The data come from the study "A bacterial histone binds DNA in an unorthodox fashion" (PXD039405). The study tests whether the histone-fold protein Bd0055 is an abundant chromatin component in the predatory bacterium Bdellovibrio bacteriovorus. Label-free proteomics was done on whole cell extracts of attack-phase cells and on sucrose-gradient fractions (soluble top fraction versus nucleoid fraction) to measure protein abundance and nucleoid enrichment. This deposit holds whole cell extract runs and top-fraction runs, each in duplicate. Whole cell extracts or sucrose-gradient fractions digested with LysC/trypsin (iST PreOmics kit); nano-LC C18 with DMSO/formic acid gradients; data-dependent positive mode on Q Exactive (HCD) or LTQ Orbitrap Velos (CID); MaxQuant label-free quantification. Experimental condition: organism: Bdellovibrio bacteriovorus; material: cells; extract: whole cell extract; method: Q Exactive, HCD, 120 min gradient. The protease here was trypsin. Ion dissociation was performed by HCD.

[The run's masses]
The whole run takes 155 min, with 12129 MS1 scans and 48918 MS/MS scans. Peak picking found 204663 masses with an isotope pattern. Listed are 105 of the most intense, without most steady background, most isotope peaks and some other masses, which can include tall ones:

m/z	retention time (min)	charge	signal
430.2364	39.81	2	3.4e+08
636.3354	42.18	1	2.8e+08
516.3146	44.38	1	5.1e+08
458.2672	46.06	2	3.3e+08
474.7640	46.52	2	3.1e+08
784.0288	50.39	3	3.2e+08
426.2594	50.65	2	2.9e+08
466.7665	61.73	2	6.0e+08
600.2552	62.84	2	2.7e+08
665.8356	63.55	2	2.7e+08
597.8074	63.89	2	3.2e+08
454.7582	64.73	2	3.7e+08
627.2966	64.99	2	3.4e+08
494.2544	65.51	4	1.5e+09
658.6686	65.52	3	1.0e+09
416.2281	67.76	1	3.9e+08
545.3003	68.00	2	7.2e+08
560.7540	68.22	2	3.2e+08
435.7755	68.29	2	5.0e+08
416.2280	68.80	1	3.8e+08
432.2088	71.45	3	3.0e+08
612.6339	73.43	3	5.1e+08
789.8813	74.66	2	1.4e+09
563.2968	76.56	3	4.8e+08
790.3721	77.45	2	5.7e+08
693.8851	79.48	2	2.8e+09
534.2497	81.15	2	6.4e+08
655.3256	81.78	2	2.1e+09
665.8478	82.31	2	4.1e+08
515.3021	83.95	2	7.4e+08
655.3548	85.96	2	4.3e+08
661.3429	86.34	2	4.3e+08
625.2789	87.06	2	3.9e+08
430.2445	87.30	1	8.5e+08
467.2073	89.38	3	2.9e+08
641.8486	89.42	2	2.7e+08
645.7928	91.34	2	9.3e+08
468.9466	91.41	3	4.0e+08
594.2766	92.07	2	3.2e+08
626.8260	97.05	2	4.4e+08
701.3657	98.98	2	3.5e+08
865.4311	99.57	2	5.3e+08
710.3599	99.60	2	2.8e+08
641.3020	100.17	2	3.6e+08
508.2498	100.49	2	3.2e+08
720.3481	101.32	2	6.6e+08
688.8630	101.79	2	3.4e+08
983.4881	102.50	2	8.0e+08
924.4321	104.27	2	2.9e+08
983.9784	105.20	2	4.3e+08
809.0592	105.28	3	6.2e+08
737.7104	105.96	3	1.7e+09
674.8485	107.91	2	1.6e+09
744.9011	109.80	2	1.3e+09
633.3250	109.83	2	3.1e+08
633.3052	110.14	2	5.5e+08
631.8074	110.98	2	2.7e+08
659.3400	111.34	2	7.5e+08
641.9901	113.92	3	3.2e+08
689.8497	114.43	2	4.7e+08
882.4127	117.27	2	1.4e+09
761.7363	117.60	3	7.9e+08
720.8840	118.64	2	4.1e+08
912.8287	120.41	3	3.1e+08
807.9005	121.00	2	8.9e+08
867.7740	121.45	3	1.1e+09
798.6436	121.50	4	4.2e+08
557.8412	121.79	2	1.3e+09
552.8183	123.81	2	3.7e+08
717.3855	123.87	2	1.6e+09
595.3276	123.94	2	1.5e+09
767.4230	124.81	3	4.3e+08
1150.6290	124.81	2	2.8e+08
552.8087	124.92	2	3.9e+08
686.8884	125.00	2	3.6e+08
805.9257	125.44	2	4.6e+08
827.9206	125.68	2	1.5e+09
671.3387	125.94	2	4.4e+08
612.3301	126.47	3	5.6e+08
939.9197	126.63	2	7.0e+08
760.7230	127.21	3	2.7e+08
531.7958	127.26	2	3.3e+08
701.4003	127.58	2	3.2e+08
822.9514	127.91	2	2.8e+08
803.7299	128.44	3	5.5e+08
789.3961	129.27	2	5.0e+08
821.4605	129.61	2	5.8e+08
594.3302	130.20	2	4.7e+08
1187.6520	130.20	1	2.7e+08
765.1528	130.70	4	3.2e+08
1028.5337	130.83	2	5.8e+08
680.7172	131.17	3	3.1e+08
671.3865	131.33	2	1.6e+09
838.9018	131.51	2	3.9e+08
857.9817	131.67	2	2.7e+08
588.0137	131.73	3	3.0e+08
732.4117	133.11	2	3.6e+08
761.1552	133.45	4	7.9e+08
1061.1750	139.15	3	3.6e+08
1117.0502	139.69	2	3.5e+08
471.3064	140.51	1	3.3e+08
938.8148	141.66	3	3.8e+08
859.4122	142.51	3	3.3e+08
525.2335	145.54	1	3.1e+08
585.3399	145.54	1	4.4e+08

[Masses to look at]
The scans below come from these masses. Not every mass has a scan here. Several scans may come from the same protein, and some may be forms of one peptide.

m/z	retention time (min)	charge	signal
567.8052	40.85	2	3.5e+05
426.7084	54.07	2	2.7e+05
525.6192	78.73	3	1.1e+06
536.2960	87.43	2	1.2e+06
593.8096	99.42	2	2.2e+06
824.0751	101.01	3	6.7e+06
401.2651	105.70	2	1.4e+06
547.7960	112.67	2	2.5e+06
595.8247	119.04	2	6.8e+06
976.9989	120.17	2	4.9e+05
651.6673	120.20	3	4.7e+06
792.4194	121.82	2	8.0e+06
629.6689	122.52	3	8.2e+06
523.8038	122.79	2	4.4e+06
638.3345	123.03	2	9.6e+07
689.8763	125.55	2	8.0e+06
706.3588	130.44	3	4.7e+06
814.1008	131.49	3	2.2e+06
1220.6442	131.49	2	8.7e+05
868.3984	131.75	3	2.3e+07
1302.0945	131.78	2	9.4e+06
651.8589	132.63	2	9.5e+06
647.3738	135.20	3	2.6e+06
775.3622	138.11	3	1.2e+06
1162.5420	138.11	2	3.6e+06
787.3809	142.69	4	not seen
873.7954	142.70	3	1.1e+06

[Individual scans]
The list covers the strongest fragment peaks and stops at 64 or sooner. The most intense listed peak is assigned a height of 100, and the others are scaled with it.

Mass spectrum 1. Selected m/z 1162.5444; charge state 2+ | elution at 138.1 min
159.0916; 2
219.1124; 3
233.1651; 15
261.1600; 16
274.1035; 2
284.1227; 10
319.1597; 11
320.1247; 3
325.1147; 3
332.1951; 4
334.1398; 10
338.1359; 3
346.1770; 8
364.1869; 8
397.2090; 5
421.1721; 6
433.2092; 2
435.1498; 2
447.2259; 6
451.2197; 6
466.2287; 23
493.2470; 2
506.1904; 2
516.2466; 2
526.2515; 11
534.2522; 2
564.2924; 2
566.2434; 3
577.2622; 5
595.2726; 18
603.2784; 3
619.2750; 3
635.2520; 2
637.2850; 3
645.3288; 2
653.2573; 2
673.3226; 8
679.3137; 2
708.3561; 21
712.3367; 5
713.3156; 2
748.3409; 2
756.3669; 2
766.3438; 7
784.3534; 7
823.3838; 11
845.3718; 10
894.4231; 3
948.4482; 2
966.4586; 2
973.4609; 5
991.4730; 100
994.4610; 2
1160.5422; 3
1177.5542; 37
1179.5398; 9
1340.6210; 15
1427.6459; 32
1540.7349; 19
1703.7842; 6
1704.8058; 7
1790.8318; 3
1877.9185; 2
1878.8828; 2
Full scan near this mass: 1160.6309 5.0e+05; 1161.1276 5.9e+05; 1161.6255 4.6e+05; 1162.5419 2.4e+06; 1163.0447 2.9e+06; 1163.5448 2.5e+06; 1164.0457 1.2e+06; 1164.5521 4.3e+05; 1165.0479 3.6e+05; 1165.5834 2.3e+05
ID: IFADSSYLSYWPADLEFGDK
Est. probability: 99%
Source protein: Sulfatase-modifying factor enzyme-like domain-containing protein (Bd2607, Q6MK09)
Annotated peaks: 159.0916 is imm W, 219.1124 is internal FA, 233.1651 is a2, 261.1600 is b2, 274.1035 is internal ADS, 284.1227 is internal PAD, 319.1597 is y3, 320.1247 is internal FGD, 332.1951 is b3, 334.1398 is internal FAD, 338.1359 is internal SSY, 346.1770 is internal SYL-H2O, 364.1869 is internal SYL, 397.2090 is internal PADL, 421.1721 is internal FADS, 447.2259 is b4, 451.2197 is internal SSYL, 466.2287 is y4, 516.2466 is b5-H2O, 526.2515 is internal PADLE, 534.2522 is b5, 577.2622 is y5-H2O, 595.2726 is y5, 603.2784 is b6-H2O, 673.3226 is internal PADLEF, 708.3561 is y6, 766.3438 is b7-H2O, 784.3534 is b7, 823.3838 is y7, 894.4231 is y8, 966.4586 is b9-H2O, 973.4609 is y9-H2O, 991.4730 is y9, 1160.5422 is y10-NH3, 1177.5542 is y10, 1340.6210 is y11, 1427.6459 is y12, 1540.7349 is y13, 1703.7842 is y14, 1790.8318 is y15

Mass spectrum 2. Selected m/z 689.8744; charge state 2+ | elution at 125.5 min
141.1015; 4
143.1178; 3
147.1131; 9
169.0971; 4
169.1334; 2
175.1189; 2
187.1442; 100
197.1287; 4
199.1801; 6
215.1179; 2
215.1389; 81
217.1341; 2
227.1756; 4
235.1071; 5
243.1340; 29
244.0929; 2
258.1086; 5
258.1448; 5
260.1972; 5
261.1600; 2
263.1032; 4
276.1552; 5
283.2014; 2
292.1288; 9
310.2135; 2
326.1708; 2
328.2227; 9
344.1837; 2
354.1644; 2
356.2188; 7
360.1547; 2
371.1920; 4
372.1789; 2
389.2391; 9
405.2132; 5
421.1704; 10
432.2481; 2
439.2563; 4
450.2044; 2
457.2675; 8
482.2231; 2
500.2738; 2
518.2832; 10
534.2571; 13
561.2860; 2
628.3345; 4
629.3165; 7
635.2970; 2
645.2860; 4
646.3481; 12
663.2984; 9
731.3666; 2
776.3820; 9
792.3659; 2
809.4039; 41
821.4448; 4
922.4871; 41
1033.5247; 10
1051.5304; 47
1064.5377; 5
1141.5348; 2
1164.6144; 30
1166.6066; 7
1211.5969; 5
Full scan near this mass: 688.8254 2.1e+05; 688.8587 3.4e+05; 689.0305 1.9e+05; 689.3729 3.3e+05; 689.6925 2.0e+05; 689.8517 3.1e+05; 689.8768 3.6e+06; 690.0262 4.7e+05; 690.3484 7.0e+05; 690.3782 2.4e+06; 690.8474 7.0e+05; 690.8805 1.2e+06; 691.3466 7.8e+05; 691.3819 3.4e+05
ID: TLIEIYQELEK
Est. probability: 99%
Source protein: Endonuclease/exonuclease/phosphatase domain-containing protein (Bd2555, Q6MK57)
Annotated peaks: 147.1131 is y1, 187.1442 is a2, 197.1287 is b2-H2O, 199.1801 is internal LI-CO, 215.1389 is b2, 227.1756 is internal LI, 243.1340 is internal IE, 258.1086 is internal QE, 258.1448 is y2-H2O, 276.1552 is y2, 292.1288 is internal YQ, 310.2135 is b3-H2O, 328.2227 is b3, 354.1644 is internal ELE-H2O, 356.2188 is internal LIE, 371.1920 is internal QEL, 372.1789 is internal ELE, 389.2391 is y3, 405.2132 is internal IYQ, 421.1704 is internal YQE, 439.2563 is b4-H2O, 457.2675 is b4, 500.2738 is y4-H2O, 518.2832 is y4, 534.2571 is internal EIYQ, 628.3345 is y5-H2O, 629.3165 is y5-NH3, 809.4039 is y6, 922.4871 is y7, 1033.5247 is y8-H2O, 1051.5304 is y8, 1164.6144 is y9
Probable co-eluting peptide: APFDQFLEGDIK, 2+, precursor 690.35. Ions: 169.0971 is b2, 260.1972 is y2, 432.2481 is y4, 561.2860 is y5, 821.4448 is y7, 1211.5969 is y10

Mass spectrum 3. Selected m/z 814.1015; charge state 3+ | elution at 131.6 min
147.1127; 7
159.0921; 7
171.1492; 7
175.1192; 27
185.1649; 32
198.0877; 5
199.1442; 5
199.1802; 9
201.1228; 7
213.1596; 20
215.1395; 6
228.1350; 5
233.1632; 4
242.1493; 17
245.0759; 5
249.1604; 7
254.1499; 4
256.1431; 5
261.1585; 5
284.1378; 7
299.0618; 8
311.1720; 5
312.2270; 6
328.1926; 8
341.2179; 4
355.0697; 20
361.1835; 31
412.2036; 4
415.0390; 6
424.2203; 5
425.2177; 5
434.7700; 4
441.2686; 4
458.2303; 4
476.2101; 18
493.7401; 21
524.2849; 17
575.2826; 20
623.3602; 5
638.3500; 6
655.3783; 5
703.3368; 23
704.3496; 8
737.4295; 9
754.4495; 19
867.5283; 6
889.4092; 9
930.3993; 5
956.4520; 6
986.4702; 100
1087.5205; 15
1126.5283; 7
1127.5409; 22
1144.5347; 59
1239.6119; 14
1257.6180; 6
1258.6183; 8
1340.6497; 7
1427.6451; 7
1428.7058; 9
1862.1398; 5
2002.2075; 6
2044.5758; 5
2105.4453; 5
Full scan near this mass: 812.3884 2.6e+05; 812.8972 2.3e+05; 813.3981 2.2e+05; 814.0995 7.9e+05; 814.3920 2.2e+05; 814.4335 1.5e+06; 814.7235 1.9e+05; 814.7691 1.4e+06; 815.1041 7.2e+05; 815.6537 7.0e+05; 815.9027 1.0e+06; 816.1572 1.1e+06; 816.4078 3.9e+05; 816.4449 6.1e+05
ID: IVGGNLTVLQSTLGTPWQVDADR
Est. probability: 98%
Source protein: Microcin C7 self-immunity protein (mccF, Q6MLQ7)
Annotated peaks: 159.0921 is imm W, 175.1192 is y1, 185.1649 is a2, 201.1228 is internal TV, 213.1596 is b2, 215.1395 is internal LT, 228.1350 is internal NL, 242.1493 is internal LQ, 256.1431 is internal PW-CO, 284.1378 is internal PW, 341.2179 is internal VLQ, 361.1835 is y3, 424.2203 is b5-NH3, 476.2101 is y4, 493.7401 is y8^2+, 575.2826 is y5, 638.3500 is b7-NH3, 655.3783 is b7, 703.3368 is y6, 737.4295 is b8-NH3, 754.4495 is b8, 867.5283 is b9, 889.4092 is y7, 986.4702 is y8, 1087.5205 is y9, 1126.5283 is y10-H2O, 1144.5347 is y10, 1239.6119 is y11-H2O, 1257.6180 is y11, 1258.6183 is y11 M+1, 1340.6497 is y12-H2O

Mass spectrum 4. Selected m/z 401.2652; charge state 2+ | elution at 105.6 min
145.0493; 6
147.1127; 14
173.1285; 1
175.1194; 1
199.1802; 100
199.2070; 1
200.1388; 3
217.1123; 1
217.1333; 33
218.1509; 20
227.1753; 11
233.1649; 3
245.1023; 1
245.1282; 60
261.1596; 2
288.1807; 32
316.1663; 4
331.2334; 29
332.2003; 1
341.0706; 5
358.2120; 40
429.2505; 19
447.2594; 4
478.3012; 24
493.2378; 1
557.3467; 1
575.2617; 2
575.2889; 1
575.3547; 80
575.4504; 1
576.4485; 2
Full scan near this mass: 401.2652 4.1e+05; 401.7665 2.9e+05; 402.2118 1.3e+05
ID: LIPFLAK
Est. probability: 99%
Source protein: Microcin C7 self-immunity protein (mccF, Q6MLQ7)
Annotated peaks: 147.1127 is y1, 199.1802 is a2, 200.1388 is y2-H2O, 217.1333 is internal PF-CO, 218.1509 is y2, 227.1753 is b2, 233.1649 is internal FL-CO, 245.1282 is internal PF, 261.1596 is internal FL, 288.1807 is y5^2+, 331.2334 is y3, 358.2120 is internal IPF, 429.2505 is internal PFLA, 478.3012 is y4, 575.3547 is y5

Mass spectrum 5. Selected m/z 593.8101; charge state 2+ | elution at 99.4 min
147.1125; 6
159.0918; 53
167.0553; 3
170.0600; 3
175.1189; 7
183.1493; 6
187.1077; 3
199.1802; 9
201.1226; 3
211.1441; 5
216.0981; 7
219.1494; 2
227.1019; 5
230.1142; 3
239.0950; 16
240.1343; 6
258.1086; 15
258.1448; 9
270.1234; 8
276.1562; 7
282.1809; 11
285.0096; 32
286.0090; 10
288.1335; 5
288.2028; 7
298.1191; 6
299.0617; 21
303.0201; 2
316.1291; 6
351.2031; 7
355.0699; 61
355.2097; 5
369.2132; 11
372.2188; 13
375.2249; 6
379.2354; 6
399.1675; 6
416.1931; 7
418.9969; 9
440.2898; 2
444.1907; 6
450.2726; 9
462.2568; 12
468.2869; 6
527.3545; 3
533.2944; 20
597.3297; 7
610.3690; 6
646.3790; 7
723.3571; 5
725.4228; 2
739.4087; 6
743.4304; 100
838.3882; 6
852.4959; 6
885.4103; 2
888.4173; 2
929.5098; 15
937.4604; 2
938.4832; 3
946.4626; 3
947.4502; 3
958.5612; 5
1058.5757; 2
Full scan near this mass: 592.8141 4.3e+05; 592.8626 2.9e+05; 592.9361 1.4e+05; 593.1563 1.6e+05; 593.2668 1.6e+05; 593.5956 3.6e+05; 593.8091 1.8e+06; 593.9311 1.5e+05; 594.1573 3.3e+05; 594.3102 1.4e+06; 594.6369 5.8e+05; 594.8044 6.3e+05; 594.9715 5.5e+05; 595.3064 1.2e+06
ID: GAEWPLASVEK
Est. probability: 99%
Source protein: Sulfatase-modifying factor enzyme-like domain-containing protein (Bd2607, Q6MK09)
Annotated peaks: 147.1125 is y1, 159.0918 is imm W, 183.1493 is internal PL-CO, 187.1077 is internal SV, 211.1441 is internal PL, 230.1142 is a3, 258.1086 is b3, 258.1448 is y2-H2O, 276.1562 is y2, 282.1809 is internal PLA, 288.1335 is internal EW-CO, 298.1191 is internal EW-H2O, 316.1291 is internal EW, 369.2132 is internal PLAS, 372.2188 is y7^2+, 375.2249 is y3, 416.1931 is a4, 444.1907 is b4, 462.2568 is y4, 533.2944 is y5, 597.3297 is internal PLASVE, 646.3790 is y6, 725.4228 is y7-H2O, 743.4304 is y7, 929.5098 is y8

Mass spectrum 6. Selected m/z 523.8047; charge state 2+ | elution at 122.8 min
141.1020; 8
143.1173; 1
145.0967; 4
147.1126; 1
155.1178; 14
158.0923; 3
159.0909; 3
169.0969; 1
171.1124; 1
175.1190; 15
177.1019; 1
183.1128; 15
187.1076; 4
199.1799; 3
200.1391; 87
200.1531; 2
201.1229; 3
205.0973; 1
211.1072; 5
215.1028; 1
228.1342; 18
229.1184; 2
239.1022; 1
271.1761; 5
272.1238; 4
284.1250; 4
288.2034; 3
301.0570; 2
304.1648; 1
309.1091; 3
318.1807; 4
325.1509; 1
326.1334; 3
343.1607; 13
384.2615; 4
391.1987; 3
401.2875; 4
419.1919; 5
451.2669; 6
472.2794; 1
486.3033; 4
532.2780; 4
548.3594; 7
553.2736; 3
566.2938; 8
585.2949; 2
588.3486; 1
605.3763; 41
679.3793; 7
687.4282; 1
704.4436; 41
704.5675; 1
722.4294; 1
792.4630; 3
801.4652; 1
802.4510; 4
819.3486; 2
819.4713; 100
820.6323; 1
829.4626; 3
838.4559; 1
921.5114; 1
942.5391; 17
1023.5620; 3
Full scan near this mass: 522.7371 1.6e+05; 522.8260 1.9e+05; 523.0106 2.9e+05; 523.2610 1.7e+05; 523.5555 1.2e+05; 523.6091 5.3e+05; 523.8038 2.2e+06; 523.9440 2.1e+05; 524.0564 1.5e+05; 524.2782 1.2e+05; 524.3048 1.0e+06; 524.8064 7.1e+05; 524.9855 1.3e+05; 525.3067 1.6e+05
ID: NIDVGFLIR
Est. probability: 99%
Source protein: Endonuclease/exonuclease/phosphatase domain-containing protein (Bd2555, Q6MK57)
Annotated peaks: 158.0923 is y1-NH3, 175.1190 is y1, 177.1019 is internal GF-CO, 187.1076 is internal DV-CO, 200.1391 is a2, 201.1229 is internal ID-CO, 205.0973 is internal GF, 211.1072 is b2-NH3, 215.1028 is internal DV, 228.1342 is b2, 229.1184 is internal ID, 271.1761 is y2-NH3, 272.1238 is internal DVG, 288.2034 is y2, 304.1648 is internal VGF, 318.1807 is internal GFL, 325.1509 is b3-H2O, 326.1334 is b3-NH3, 343.1607 is b3, 384.2615 is y3-NH3, 401.2875 is y3, 419.1919 is internal DVGF, 548.3594 is y4, 588.3486 is y5-NH3, 605.3763 is y5, 704.4436 is y6, 801.4652 is y7-H2O, 802.4510 is y7-NH3, 819.4713 is y7
Probable co-eluting peptide: STVGTTTEIIDYLR, 3+, precursor 523.61. Ions: 451.2669 is y3, 566.2938 is y4, 679.3793 is y5, 792.4630 is y6

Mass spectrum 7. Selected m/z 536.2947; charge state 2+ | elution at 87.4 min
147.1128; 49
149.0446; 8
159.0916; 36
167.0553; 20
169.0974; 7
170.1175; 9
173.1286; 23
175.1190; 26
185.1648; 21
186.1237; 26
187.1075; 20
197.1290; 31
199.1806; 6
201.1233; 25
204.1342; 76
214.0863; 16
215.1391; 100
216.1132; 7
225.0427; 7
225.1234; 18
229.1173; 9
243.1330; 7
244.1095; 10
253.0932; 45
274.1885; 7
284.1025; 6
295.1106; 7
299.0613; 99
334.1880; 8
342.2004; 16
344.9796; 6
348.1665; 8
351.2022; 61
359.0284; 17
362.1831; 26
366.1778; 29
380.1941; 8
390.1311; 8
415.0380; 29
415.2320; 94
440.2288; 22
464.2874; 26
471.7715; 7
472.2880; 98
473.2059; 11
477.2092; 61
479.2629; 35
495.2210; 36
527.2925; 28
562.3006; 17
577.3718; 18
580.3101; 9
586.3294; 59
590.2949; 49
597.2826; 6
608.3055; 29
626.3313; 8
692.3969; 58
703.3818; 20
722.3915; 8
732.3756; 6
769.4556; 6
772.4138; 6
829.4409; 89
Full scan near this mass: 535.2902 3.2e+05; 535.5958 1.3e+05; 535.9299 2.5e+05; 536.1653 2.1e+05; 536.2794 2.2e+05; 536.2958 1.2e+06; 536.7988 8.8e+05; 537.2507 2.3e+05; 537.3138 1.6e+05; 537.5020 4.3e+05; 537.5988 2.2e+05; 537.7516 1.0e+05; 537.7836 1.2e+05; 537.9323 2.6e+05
ID: EIHDILFGK
Est. probability: 99%
Source protein: Microcin C7 self-immunity protein (mccF, Q6MLQ7)
Annotated peaks: 147.1128 is y1, 186.1237 is y2-H2O, 187.1075 is y2-NH3, 201.1233 is internal DI-CO, 204.1342 is y2, 215.1391 is a2, 225.1234 is b2-H2O, 229.1173 is internal DI, 243.1330 is b2, 253.0932 is internal HD, 342.2004 is internal DIL, 351.2022 is y3, 362.1831 is b3-H2O, 366.1778 is internal IHD, 380.1941 is b3, 415.2320 is y7^2+, 464.2874 is y4, 471.7715 is y8^2+, 477.2092 is b4-H2O, 479.2629 is internal IHDI, 495.2210 is b4, 527.2925 is p-H2O^2+, 577.3718 is y5, 580.3101 is a5, 590.2949 is b5-H2O, 608.3055 is b5, 692.3969 is y6, 703.3818 is b6-H2O

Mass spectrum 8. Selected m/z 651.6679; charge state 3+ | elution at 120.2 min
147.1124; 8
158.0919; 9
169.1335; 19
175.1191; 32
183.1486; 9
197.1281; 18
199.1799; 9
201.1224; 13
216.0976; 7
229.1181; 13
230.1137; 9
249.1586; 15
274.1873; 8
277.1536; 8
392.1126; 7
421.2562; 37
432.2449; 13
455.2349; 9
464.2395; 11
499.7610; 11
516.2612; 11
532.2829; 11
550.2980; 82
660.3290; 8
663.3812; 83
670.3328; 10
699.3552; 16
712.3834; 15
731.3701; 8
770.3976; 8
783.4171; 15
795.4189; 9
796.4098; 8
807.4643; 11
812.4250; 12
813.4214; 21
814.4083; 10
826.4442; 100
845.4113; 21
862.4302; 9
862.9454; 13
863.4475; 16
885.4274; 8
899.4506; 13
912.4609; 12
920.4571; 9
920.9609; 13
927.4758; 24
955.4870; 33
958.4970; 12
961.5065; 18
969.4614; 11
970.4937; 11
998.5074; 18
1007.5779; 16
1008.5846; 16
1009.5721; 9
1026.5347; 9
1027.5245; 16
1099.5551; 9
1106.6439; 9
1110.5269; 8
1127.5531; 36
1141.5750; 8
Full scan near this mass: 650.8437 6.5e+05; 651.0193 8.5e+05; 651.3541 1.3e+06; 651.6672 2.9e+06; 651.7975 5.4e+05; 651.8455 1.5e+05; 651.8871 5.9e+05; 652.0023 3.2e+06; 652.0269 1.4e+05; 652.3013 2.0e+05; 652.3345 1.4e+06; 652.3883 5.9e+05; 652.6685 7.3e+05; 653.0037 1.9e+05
ID: IDMRPVTNAEYLEFVR
Est. probability: 99%
Source protein: Sulfatase-modifying factor enzyme-like domain-containing protein (Bd2607, Q6MK09)
Annotated peaks: 158.0919 is y1-NH3, 169.1335 is internal PV-CO, 175.1191 is y1, 197.1281 is internal PV, 201.1224 is a2, 216.0976 is internal TN, 229.1181 is b2, 249.1586 is internal YL-CO, 274.1873 is y2, 277.1536 is internal YL, 421.2562 is y3, 455.2349 is b8-H2O^2+, 464.2395 is b8^2+, 499.7610 is b9^2+, 516.2612 is b4, 532.2829 is y4-H2O, 550.2980 is y4, 663.3812 is y5, 712.3834 is b6, 795.4189 is b7-H2O, 796.4098 is b7-NH3, 813.4214 is b7, 826.4442 is y6, 862.9454 is y14^2+, 863.4475 is y14^2+ M+1, 920.4571 is y15^2+, 920.9609 is y15^2+ M+1, 927.4758 is b8, 955.4870 is y7, 998.5074 is b9, 1026.5347 is y8, 1099.5551 is a10, 1110.5269 is b10-NH3, 1127.5531 is b10

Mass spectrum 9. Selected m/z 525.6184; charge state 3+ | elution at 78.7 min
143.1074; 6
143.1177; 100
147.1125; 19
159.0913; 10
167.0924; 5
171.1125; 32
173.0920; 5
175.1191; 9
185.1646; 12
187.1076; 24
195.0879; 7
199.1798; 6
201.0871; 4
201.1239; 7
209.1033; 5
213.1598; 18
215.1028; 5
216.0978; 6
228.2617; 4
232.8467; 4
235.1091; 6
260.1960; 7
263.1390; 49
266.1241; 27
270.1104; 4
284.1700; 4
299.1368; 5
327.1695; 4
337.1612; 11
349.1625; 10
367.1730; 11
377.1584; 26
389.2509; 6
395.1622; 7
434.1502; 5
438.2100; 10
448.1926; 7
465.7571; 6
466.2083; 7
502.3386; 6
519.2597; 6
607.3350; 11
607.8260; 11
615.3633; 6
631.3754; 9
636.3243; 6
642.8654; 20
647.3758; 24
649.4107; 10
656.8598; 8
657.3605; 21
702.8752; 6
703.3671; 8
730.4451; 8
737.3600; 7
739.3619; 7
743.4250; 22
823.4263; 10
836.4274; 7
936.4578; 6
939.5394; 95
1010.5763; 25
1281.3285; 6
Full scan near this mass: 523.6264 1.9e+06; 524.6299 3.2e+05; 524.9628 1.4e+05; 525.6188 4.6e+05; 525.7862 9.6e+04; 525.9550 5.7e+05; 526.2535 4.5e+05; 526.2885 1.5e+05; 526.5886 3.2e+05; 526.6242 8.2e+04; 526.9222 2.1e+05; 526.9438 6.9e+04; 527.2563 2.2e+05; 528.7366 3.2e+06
ID: GLEAGHAPVQRPVPF
Est. probability: 99%
Source protein: Microcin C7 self-immunity protein (mccF, Q6MLQ7)
Annotated peaks: 143.1177 is a2, 167.0924 is internal GH-CO, 171.1125 is b2, 173.0920 is internal EA-CO, 195.0879 is internal GH, 201.0871 is internal EA, 209.1033 is internal HA, 263.1390 is y2, 266.1241 is internal AGH, 337.1612 is internal AGHA, 615.3633 is y5, 656.8598 is b13^2+, 702.8752 is y13^2+, 743.4250 is y6, 939.5394 is y8, 1010.5763 is y9

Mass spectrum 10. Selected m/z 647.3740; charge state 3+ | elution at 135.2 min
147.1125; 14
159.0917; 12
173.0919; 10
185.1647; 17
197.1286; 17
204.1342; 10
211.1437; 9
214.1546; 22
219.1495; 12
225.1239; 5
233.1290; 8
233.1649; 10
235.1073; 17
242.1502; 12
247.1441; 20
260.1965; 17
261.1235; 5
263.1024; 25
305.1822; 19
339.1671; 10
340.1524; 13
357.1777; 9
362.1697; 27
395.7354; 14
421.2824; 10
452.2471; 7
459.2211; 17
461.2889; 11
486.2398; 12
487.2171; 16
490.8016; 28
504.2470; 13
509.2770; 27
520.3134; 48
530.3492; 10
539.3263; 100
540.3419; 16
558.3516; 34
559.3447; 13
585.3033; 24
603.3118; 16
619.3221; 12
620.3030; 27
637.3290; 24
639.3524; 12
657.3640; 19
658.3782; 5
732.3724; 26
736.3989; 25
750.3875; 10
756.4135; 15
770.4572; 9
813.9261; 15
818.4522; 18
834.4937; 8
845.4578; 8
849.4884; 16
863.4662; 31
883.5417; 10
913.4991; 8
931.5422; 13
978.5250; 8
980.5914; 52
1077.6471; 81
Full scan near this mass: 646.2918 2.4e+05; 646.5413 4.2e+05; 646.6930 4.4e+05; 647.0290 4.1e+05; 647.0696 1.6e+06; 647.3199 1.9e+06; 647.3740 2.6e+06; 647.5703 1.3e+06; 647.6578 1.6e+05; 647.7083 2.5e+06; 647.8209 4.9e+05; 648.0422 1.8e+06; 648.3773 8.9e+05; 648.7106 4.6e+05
ID: QIDFVFIPPLLHPYLK
Est. probability: 99%
Source protein: Endonuclease/exonuclease/phosphatase domain-containing protein (Bd2555, Q6MK57)
Annotated peaks: 147.1125 is y1, 211.1437 is internal IP, 214.1546 is a2, 219.1495 is internal FV-CO, 225.1239 is b2-NH3, 233.1290 is internal PY-CO, 235.1073 is internal DF-CO, 242.1502 is b2, 247.1441 is internal FV, 260.1965 is y2, 261.1235 is internal PY, 263.1024 is internal DF, 339.1671 is b3-H2O, 340.1524 is b3-NH3, 357.1777 is b3, 362.1697 is internal DFV, 421.2824 is internal IPPL, 461.2889 is internal PLLH, 486.2398 is b4-H2O, 487.2171 is b4-NH3, 490.8016 is y8^2+, 504.2470 is b4, 520.3134 is y4, 539.3263 is y9^2+, 585.3033 is b5-H2O, 603.3118 is b5, 732.3724 is b6-H2O, 750.3875 is b6, 770.4572 is y6, 845.4578 is b7-H2O, 863.4662 is b7, 883.5417 is y7, 980.5914 is y8, 1077.6471 is y9

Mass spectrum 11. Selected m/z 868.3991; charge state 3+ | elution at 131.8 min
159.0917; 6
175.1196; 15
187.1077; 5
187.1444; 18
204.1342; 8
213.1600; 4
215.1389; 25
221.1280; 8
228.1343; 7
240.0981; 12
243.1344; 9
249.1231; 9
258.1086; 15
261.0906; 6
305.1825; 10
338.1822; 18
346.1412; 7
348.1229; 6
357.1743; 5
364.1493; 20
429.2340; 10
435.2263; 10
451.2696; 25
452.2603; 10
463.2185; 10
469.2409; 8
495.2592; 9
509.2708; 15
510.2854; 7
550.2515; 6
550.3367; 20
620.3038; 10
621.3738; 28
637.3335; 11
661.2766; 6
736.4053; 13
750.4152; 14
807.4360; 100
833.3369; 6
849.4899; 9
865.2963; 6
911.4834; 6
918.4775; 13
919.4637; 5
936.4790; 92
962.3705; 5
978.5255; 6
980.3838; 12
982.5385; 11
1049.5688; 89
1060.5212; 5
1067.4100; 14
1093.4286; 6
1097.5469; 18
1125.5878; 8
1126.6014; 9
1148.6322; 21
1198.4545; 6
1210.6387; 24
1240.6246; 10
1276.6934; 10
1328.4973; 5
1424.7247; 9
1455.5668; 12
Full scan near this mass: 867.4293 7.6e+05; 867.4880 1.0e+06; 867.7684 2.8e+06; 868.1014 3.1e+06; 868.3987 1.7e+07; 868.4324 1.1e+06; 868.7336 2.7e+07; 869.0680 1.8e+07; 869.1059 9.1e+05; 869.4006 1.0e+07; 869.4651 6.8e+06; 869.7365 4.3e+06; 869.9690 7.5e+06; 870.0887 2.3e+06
ID: FTDVSEDGESMEQVIEGEAVLYR
Est. probability: 99%
Source protein: Uncharacterized protein (Bd3582, Q6MHG3)
Annotated peaks: 175.1196 is y1, 187.1077 is internal VS, 213.1600 is internal VI, 215.1389 is internal IE-CO, 221.1280 is a2, 228.1343 is internal QV, 240.0981 is internal EQ-H2O, 243.1344 is internal IE, 249.1231 is b2, 258.1086 is internal EQ, 261.0906 is internal ME, 338.1822 is y2, 346.1412 is b3-H2O, 348.1229 is internal ESM, 357.1743 is internal EQV, 364.1493 is b3, 435.2263 is a4, 451.2696 is y3, 463.2185 is b4, 550.2515 is b5, 550.3367 is y4, 621.3738 is y5, 661.2766 is b6-H2O, 750.4152 is y6, 807.4360 is y7, 833.3369 is b8-H2O, 918.4775 is y8-H2O, 919.4637 is y8-NH3, 936.4790 is y8, 962.3705 is b9-H2O, 980.3838 is b9, 1049.5688 is y9, 1067.4100 is b10, 1148.6322 is y10, 1198.4545 is b11, 1276.6934 is y11, 1455.5668 is b13

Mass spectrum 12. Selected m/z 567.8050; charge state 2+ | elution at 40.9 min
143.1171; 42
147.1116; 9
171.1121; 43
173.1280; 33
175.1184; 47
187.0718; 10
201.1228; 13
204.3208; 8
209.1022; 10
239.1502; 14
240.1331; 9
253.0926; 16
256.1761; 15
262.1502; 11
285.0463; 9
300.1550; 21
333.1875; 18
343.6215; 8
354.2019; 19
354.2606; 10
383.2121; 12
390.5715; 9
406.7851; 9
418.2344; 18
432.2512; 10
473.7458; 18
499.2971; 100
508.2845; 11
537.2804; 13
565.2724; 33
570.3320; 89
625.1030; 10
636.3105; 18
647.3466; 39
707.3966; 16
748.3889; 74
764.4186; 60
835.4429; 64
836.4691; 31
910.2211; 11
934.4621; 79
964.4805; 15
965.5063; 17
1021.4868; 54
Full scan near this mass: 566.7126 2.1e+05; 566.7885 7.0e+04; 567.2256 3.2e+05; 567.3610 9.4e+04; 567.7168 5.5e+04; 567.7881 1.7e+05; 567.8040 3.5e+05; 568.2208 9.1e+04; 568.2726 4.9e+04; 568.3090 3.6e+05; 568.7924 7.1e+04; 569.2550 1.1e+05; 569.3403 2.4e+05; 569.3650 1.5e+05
Compared with scan 9, the neutral mass is about 440.24 Da lighter. Shared peaks include that scan's b2. Moved by the same mass: scan 9's y8 to 499.2971 (y4 here), y9 to 570.3320 (y5 here).
ID: GLEAGHAPVQR
Est. probability: 99%
Source protein: Microcin C7 self-immunity protein (mccF, Q6MLQ7)
Annotated peaks: 143.1171 is a2, 171.1121 is b2, 175.1184 is y1, 209.1022 is internal HA, 300.1550 is b3, 354.2019 is y6^2+, 418.2344 is y8^2+, 473.7458 is y9-H2O^2+, 499.2971 is y4, 537.2804 is a6, 565.2724 is b6, 570.3320 is y5, 636.3105 is b7, 707.3966 is y6, 764.4186 is y7, 835.4429 is y8, 964.4805 is y9

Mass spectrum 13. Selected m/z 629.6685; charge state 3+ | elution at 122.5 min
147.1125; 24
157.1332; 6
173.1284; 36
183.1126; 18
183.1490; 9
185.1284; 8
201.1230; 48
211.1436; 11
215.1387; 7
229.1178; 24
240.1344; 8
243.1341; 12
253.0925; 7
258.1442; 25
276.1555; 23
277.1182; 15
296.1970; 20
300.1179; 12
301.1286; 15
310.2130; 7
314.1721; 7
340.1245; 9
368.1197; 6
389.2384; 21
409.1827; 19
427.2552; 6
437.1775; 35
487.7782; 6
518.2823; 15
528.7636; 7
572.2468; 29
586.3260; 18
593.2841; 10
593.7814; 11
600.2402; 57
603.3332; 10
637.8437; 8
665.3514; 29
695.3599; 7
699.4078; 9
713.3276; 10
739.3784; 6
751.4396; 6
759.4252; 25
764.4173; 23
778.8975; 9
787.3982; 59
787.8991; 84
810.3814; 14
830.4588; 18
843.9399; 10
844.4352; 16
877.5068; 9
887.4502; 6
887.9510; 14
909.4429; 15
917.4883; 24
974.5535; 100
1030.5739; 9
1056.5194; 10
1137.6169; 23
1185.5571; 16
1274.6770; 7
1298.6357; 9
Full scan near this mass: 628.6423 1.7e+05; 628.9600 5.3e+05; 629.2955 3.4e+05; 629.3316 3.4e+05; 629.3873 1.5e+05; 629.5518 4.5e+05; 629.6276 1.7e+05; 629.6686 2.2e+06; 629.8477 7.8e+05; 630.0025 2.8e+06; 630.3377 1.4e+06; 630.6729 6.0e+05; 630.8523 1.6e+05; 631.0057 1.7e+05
ID: LSLPSDHYPLVFEIEK
Est. probability: 99%
Source protein: Endonuclease/exonuclease/phosphatase domain-containing protein (Bd2555, Q6MK57)
Annotated peaks: 147.1125 is y1, 173.1284 is a2, 183.1126 is b2-H2O, 183.1490 is internal LP-CO, 201.1230 is b2, 211.1436 is internal LP, 215.1387 is internal EI-CO, 243.1341 is internal EI, 253.0925 is internal DH, 258.1442 is y2-H2O, 276.1555 is y2, 277.1182 is internal FE, 296.1970 is b3-H2O, 300.1179 is internal PSD, 301.1286 is internal HY, 310.2130 is internal PLV, 340.1245 is internal SDH, 389.2384 is y3, 437.1775 is internal PSDH, 487.7782 is y8^2+, 518.2823 is y4, 586.3260 is internal PLVFE, 600.2402 is internal PSDHY, 637.8437 is y10^2+, 665.3514 is y5, 695.3599 is y11^2+, 699.4078 is internal PLVFEI, 764.4173 is y6, 787.3982 is y13^2+, 787.8991 is y13^2+ M+1, 843.9399 is y14^2+, 844.4352 is y14^2+ M+1, 877.5068 is y7, 887.4502 is y15^2+, 974.5535 is y8, 1137.6169 is y9, 1274.6770 is y10

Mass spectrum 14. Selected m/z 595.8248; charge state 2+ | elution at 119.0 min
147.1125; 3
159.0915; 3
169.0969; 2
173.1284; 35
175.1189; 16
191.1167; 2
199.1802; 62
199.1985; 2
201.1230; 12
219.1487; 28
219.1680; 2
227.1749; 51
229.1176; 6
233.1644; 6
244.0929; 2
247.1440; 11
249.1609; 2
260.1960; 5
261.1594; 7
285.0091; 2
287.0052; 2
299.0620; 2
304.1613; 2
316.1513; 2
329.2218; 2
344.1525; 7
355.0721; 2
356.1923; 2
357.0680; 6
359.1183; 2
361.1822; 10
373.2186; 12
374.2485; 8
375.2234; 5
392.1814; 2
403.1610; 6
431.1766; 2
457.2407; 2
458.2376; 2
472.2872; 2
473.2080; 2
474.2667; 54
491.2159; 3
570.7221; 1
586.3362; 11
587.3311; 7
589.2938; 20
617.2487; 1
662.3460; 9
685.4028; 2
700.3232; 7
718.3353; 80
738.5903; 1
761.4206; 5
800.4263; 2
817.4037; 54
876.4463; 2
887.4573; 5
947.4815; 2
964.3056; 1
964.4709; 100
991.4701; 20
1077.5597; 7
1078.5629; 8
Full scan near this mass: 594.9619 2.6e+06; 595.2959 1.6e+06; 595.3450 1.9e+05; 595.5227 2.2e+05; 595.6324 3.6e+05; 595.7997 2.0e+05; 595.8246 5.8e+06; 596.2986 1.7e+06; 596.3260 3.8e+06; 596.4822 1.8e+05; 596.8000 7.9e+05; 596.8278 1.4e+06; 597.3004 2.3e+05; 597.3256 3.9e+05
ID: LLFVEDIGER
Est. probability: 99%
Source protein: Microcin C7 self-immunity protein (mccF, Q6MLQ7)
Annotated peaks: 175.1189 is y1, 199.1802 is a2, 219.1487 is internal FV-CO, 227.1749 is b2, 229.1176 is internal VE, 233.1644 is internal LF-CO, 247.1440 is internal FV, 261.1594 is internal LF, 304.1613 is y2, 344.1525 is y3-NH3, 361.1822 is y3, 457.2407 is y4-NH3, 474.2667 is y4, 491.2159 is internal FVED, 589.2938 is y5, 700.3232 is y6-H2O, 718.3353 is y6, 817.4037 is y7, 964.4709 is y8, 1077.5597 is y9, 1078.5629 is y9 M+1
Probable co-eluting peptide: SLDDVWTDIK, 2+, precursor 596.30. Ions: 147.1125 is y1, 201.1230 is b2, 260.1960 is y2, 316.1513 is b3, 375.2234 is y3, 431.1766 is b4, 662.3460 is y5, 761.4206 is y6, 876.4463 is y7, 991.4701 is y8

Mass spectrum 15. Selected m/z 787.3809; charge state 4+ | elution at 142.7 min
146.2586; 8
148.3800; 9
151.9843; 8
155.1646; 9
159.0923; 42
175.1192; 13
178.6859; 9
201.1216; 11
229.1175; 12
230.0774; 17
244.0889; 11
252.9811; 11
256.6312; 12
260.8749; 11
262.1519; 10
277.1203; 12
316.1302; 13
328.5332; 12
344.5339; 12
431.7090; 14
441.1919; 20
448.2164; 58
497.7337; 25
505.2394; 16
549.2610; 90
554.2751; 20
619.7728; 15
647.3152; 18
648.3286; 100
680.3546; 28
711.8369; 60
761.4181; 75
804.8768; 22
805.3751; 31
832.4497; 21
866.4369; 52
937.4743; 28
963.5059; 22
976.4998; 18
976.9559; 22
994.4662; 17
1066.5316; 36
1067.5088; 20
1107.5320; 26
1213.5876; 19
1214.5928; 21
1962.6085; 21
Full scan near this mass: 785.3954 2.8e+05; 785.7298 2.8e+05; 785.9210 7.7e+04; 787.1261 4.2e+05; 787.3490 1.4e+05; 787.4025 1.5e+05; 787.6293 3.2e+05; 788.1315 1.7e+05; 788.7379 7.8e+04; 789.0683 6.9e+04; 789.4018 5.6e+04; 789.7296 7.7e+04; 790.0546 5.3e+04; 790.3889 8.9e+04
ID: FGVHDMHGLIWEWVEDFNTALVTGESR isolated at M+1
Est. probability: 98%
Source protein: Sulfatase-modifying factor enzyme-like domain-containing protein (Bd2607, Q6MK09)
Annotated peaks: 159.0923 is imm W, 175.1192 is y1, 229.1175 is internal VE, 262.1519 is y2, 316.1302 is internal WE, 441.1919 is b8^2+, 448.2164 is y4, 497.7337 is b9^2+, 549.2610 is y5, 554.2751 is b10^2+, 647.3152 is b11^2+, 648.3286 is y6, 711.8369 is b12^2+, 761.4181 is y7, 804.8768 is b13^2+, 805.3751 is b13^2+ M+1, 832.4497 is y8, 994.4662 is b9, 1067.5088 is y18-H2O^2+

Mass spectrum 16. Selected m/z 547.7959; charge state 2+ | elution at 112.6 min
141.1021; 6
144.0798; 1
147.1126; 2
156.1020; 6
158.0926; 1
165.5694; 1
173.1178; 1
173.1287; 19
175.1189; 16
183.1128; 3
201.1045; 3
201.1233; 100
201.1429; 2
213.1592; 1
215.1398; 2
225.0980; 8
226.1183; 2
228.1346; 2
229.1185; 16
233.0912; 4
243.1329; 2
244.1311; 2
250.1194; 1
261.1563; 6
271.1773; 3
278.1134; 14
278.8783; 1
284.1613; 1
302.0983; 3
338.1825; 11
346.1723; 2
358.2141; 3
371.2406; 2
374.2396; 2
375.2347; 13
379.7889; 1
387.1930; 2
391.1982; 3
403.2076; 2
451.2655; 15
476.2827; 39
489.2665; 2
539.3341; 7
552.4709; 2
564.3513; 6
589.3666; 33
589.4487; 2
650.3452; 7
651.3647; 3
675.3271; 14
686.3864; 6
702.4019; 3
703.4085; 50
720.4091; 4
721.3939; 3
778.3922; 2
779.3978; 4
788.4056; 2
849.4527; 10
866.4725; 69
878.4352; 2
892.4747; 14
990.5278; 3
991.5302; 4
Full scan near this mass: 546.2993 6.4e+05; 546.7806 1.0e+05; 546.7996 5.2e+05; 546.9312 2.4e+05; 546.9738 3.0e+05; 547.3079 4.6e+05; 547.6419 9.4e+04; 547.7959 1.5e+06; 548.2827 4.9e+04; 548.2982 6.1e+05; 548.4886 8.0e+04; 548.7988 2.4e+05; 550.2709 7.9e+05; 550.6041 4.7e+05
ID: DIYNLTSLR
Est. probability: 99%
Source protein: Endonuclease/exonuclease/phosphatase domain-containing protein (Bd2555, Q6MK57)
Annotated peaks: 158.0926 is y1-NH3, 175.1189 is y1, 201.1233 is a2, 215.1398 is internal LT, 228.1346 is internal NL, 229.1185 is b2, 250.1194 is internal YN-CO, 271.1773 is y2-NH3, 278.1134 is internal YN, 375.2347 is y3, 391.1982 is internal IYN, 476.2827 is y4, 589.3666 is y5, 686.3864 is y6-NH3, 703.4085 is y6, 849.4527 is y7-NH3, 866.4725 is y7
Probable co-eluting peptide: SHILISSLLGEDLNK, 3+, precursor 546.97. Ions: 147.1126 is y1, 225.0980 is b2, 261.1563 is y2, 338.1825 is b3, 374.2396 is y3, 451.2655 is b4, 489.2665 is y4, 564.3513 is b5, 675.3271 is y6

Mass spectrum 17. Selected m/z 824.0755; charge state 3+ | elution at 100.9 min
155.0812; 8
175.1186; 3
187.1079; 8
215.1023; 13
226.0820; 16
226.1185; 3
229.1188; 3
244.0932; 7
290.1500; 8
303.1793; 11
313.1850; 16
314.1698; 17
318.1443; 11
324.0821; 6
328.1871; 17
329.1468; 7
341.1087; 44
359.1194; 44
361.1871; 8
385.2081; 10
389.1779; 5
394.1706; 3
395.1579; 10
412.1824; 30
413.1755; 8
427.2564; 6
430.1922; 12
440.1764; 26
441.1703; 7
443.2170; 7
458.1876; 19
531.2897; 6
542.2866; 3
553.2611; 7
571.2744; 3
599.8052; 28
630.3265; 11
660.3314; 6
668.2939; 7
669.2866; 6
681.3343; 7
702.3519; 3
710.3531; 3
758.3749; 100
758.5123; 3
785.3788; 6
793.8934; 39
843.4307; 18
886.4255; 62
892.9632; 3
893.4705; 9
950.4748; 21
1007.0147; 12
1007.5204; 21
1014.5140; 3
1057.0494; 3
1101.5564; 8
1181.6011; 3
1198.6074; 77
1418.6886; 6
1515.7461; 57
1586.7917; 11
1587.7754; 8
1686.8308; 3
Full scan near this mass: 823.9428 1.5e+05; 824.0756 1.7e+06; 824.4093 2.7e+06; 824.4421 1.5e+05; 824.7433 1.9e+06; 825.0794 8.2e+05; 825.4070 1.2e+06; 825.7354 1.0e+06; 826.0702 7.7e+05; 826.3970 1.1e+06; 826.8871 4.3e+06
ID: ENDVIDVVAPGYPSKPEEVEGAR
Est. probability: 99%
Source protein: Microcin C7 self-immunity protein (mccF, Q6MLQ7)
Annotated peaks: 155.0812 is internal PG, 175.1186 is y1, 187.1079 is internal DV-CO, 215.1023 is internal DV, 226.0820 is b2-H2O, 226.1185 is internal APG, 229.1188 is internal ID, 244.0932 is b2, 303.1793 is y3, 313.1850 is internal PSK, 314.1698 is internal DVV, 318.1443 is internal PGY, 328.1871 is internal DVI, 329.1468 is internal NDV, 341.1087 is b3-H2O, 359.1194 is b3, 385.2081 is internal DVVA, 427.2564 is internal VIDV, 430.1922 is a4, 440.1764 is b4-H2O, 443.2170 is internal DVID, 458.1876 is b4, 531.2897 is y5, 553.2611 is b5-H2O, 571.2744 is b5, 599.8052 is y11^2+, 630.3265 is internal PGYPSK, 660.3314 is y6, 668.2939 is b6-H2O, 681.3343 is y12^2+, 758.3749 is y14^2+, 793.8934 is y15^2+, 843.4307 is y16^2+, 886.4255 is y8, 892.9632 is y17^2+, 950.4748 is y18^2+, 1007.0147 is y19^2+, 1007.5204 is y19^2+ M+1, 1014.5140 is y9, 1101.5564 is y10, 1198.6074 is y11, 1418.6886 is y13, 1515.7461 is y14, 1586.7917 is y15

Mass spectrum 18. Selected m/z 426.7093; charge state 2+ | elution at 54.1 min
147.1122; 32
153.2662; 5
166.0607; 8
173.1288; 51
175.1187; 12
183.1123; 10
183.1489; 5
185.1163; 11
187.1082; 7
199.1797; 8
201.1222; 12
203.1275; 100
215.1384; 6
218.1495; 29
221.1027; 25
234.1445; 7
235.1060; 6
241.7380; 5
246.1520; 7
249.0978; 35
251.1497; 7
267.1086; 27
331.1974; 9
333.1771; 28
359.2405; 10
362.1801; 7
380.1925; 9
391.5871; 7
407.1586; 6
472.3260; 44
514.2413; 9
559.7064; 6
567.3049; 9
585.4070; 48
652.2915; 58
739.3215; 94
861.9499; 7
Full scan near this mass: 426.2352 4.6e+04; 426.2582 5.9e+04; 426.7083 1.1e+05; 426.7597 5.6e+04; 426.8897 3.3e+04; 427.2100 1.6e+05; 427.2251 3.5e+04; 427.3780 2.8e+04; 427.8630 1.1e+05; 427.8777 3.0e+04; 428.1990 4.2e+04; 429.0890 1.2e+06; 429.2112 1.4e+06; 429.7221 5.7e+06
ID: LSGFDDAK
Est. probability: 99%
Source protein: Thiamine-monophosphate kinase (thiL, Q6MP56)
Annotated peaks: 147.1122 is y1, 173.1288 is a2, 183.1123 is b2-H2O, 201.1222 is b2, 218.1495 is y2, 333.1771 is y3, 652.2915 is y6, 739.3215 is y7
Probable co-eluting peptide: EHILLAR, 2+, precursor 426.26. Ions: 175.1187 is y1, 267.1086 is b2, 359.2405 is y3, 380.1925 is b3, 472.3260 is y4, 585.4070 is y5

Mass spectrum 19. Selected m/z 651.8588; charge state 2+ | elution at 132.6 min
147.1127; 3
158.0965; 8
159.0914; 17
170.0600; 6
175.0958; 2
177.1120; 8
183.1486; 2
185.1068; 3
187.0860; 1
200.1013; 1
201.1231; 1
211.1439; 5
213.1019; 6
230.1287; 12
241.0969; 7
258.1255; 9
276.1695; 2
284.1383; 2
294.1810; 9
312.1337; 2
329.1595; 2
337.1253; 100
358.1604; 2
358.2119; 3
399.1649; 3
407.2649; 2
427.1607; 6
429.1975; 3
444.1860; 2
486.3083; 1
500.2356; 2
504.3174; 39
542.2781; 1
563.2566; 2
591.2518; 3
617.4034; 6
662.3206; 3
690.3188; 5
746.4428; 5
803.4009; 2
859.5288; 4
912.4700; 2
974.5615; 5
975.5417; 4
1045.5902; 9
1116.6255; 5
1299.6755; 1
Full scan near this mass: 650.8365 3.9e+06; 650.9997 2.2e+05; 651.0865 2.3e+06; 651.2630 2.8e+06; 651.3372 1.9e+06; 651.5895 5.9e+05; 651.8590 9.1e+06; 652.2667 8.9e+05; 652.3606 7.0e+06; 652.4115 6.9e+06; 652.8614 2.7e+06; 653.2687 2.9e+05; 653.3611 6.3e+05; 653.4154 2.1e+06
ID: WAADLEIPLFK
Est. probability: 99%
Source protein: Microcin C7 self-immunity protein (mccF, Q6MLQ7)
Annotated peaks: 147.1127 is y1, 159.0914 is imm W, 230.1287 is a2, 258.1255 is b2, 276.1695 is y2-H2O, 294.1810 is y2, 329.1595 is b3, 358.1604 is internal DLE, 358.2119 is internal PLF, 407.2649 is y3, 429.1975 is internal ADLE, 444.1860 is b4, 486.3083 is y4-H2O, 504.3174 is y4, 617.4034 is y5, 746.4428 is y6, 859.5288 is y7, 974.5615 is y8, 1045.5902 is y9, 1116.6255 is y10

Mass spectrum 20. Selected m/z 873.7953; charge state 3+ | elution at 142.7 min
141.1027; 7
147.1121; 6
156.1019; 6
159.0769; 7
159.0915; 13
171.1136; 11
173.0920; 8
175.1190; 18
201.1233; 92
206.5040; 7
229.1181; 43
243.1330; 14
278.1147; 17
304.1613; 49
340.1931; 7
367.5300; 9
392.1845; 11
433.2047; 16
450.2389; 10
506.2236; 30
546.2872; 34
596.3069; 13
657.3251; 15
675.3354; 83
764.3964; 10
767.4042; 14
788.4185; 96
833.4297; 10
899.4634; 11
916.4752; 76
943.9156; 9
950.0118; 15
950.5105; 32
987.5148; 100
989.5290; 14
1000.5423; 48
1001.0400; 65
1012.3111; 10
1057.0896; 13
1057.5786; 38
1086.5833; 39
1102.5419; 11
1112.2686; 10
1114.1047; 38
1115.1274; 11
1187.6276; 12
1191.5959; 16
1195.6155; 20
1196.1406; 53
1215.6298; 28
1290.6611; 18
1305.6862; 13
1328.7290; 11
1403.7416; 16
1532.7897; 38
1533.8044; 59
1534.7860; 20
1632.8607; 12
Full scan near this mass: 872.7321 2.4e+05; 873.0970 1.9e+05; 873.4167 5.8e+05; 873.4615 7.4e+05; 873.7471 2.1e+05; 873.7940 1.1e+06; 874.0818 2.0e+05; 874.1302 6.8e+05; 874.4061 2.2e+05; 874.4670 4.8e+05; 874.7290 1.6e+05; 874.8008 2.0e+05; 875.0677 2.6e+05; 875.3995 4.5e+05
ID: DIYNLTSLRDVLEVAQLEIEER isolated at M+1
Est. probability: 99%
Source protein: Endonuclease/exonuclease/phosphatase domain-containing protein (Bd2555, Q6MK57)
Annotated peaks: 171.1136 is internal VA, 175.1190 is y1, 201.1233 is a2, 229.1181 is b2, 243.1330 is internal LE, 278.1147 is internal YN, 304.1613 is y2, 392.1845 is b3, 433.2047 is y3, 506.2236 is b4, 546.2872 is y4, 596.3069 is b10^2+, 657.3251 is y5-H2O, 675.3354 is y5, 788.4185 is y6, 899.4634 is y7-NH3, 916.4752 is y7, 950.0118 is y16^2+, 950.5105 is y16^2+ M+1, 987.5148 is y8, 1000.5423 is y17^2+, 1001.0400 is y17^2+ M+1, 1057.0896 is y18^2+, 1086.5833 is y9, 1114.1047 is y19^2+, 1191.5959 is b10, 1195.6155 is y20^2+, 1215.6298 is y10, 1290.6611 is b11, 1328.7290 is y11, 1403.7416 is b12, 1532.7897 is b13, 1533.8044 is b13 M+1

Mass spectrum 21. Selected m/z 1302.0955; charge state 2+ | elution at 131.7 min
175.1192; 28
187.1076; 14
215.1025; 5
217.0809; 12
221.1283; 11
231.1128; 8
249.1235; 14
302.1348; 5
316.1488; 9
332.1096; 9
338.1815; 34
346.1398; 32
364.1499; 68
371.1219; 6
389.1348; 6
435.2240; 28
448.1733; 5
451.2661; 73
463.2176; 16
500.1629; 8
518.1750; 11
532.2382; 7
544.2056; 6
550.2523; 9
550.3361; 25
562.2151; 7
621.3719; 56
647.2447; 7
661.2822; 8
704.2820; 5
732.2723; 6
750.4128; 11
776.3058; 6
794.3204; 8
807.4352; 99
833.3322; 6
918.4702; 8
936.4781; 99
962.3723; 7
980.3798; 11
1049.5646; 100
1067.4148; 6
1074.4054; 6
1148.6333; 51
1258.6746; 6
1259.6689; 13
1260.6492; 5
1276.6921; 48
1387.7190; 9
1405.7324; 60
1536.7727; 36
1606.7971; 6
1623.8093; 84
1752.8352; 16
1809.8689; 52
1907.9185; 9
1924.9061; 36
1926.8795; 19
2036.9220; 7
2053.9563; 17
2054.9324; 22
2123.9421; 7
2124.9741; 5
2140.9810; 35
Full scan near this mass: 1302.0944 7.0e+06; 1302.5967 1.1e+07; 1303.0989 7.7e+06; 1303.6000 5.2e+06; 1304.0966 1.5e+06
The same neutral mass as scan 11, in a different charge state and at about the same time. Recurring here: that scan's y4, y5, y6, y7, y8, y9, y10 and y11.
ID: FTDVSEDGESMEQVIEGEAVLYR
Est. probability: 99%
Source protein: Uncharacterized protein (Bd3582, Q6MHG3)
Annotated peaks: 175.1192 is y1, 187.1076 is internal VS, 215.1025 is internal DV, 217.0809 is internal TD, 221.1283 is a2, 231.1128 is b2-H2O, 249.1235 is b2, 302.1348 is internal DVS, 316.1488 is internal TDV, 332.1096 is internal SED, 338.1815 is y2, 346.1398 is b3-H2O, 364.1499 is b3, 435.2240 is a4, 451.2661 is y3, 463.2176 is b4, 532.2382 is b5-H2O, 550.2523 is b5, 550.3361 is y4, 621.3719 is y5, 661.2822 is b6-H2O, 750.4128 is y6, 776.3058 is b7-H2O, 794.3204 is b7, 807.4352 is y7, 833.3322 is b8-H2O, 918.4702 is y8-H2O, 936.4781 is y8, 962.3723 is b9-H2O, 980.3798 is b9, 1049.5646 is y9, 1067.4148 is b10, 1148.6333 is y10, 1258.6746 is y11-H2O, 1259.6689 is y11-NH3, 1276.6921 is y11, 1387.7190 is y12-H2O, 1405.7324 is y12, 1536.7727 is y13, 1606.7971 is y14-NH3, 1623.8093 is y14, 1752.8352 is y15, 1809.8689 is y16, 1924.9061 is y17, 2036.9220 is y18-NH3, 2053.9563 is y18, 2123.9421 is y19-NH3, 2140.9810 is y19

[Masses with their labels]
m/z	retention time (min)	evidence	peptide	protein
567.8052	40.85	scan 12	GLEAGHAPVQR	mccF
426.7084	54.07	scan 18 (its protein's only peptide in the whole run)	LSGFDDAK	thiL (rests on one peptide)
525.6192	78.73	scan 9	GLEAGHAPVQRPVPF	mccF
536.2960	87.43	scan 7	EIHDILFGK	mccF
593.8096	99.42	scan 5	GAEWPLASVEK	Sulfatase-modifying factor enzyme-like domain-containing protein (Q6MK09)
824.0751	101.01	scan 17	ENDVIDVVAPGYPSKPEEVEGAR	mccF
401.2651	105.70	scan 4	LIPFLAK	mccF
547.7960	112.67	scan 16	DIYNLTSLR	Endonuclease/exonuclease/phosphatase domain-containing protein (Q6MK57)
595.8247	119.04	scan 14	LLFVEDIGER	mccF
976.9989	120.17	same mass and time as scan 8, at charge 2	IDMRPVTNAEYLEFVR	Sulfatase-modifying factor enzyme-like domain-containing protein (Q6MK09)
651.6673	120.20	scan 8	IDMRPVTNAEYLEFVR	Sulfatase-modifying factor enzyme-like domain-containing protein (Q6MK09)
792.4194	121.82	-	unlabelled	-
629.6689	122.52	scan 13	LSLPSDHYPLVFEIEK	Endonuclease/exonuclease/phosphatase domain-containing protein (Q6MK57)
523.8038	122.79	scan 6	NIDVGFLIR	Endonuclease/exonuclease/phosphatase domain-containing protein (Q6MK57)
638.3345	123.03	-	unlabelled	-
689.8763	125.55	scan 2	TLIEIYQELEK	Endonuclease/exonuclease/phosphatase domain-containing protein (Q6MK57)
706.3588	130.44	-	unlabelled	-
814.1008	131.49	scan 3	IVGGNLTVLQSTLGTPWQVDADR	mccF
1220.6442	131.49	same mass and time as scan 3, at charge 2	IVGGNLTVLQSTLGTPWQVDADR	mccF
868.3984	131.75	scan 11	FTDVSEDGESMEQVIEGEAVLYR	Uncharacterized protein (Q6MHG3)
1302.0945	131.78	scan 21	FTDVSEDGESMEQVIEGEAVLYR	Uncharacterized protein (Q6MHG3)
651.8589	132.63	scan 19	WAADLEIPLFK	mccF
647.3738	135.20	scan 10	QIDFVFIPPLLHPYLK	Endonuclease/exonuclease/phosphatase domain-containing protein (Q6MK57)
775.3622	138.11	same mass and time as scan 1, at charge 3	IFADSSYLSYWPADLEFGDK	Sulfatase-modifying factor enzyme-like domain-containing protein (Q6MK09)
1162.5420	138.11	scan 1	IFADSSYLSYWPADLEFGDK	Sulfatase-modifying factor enzyme-like domain-containing protein (Q6MK09)
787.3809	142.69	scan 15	FGVHDMHGLIWEWVEDFNTALVTGESR isolated at M+1	Sulfatase-modifying factor enzyme-like domain-containing protein (Q6MK09)
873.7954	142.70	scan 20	DIYNLTSLRDVLEVAQLEIEER isolated at M+1	Endonuclease/exonuclease/phosphatase domain-containing protein (Q6MK57)

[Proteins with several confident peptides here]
- Scans 1, 5, 8 and 15: 4 peptides of Sulfatase-modifying factor enzyme-like domain-containing protein (Bd2607, Q6MK09). These scans cover residues 50-65, 78-97, 154-164 and 170-196 of its 247 residues.
- Scans 2, 6, 10, 13, 16 and 20: 6 peptides of Endonuclease/exonuclease/phosphatase domain-containing protein (Bd2555, Q6MK57). These scans cover residues 105-113, 207-217, 245-266, 282-297 and 324-339 of its 343 residues.
- Scans 3, 4, 7, 9, 12, 14, 17 and 19: 8 peptides of Microcin C7 self-immunity protein (mccF, Q6MLQ7). These scans cover residues 8-30, 88-94, 146-154, 180-202, 204-213 and 261-286 of its 309 residues.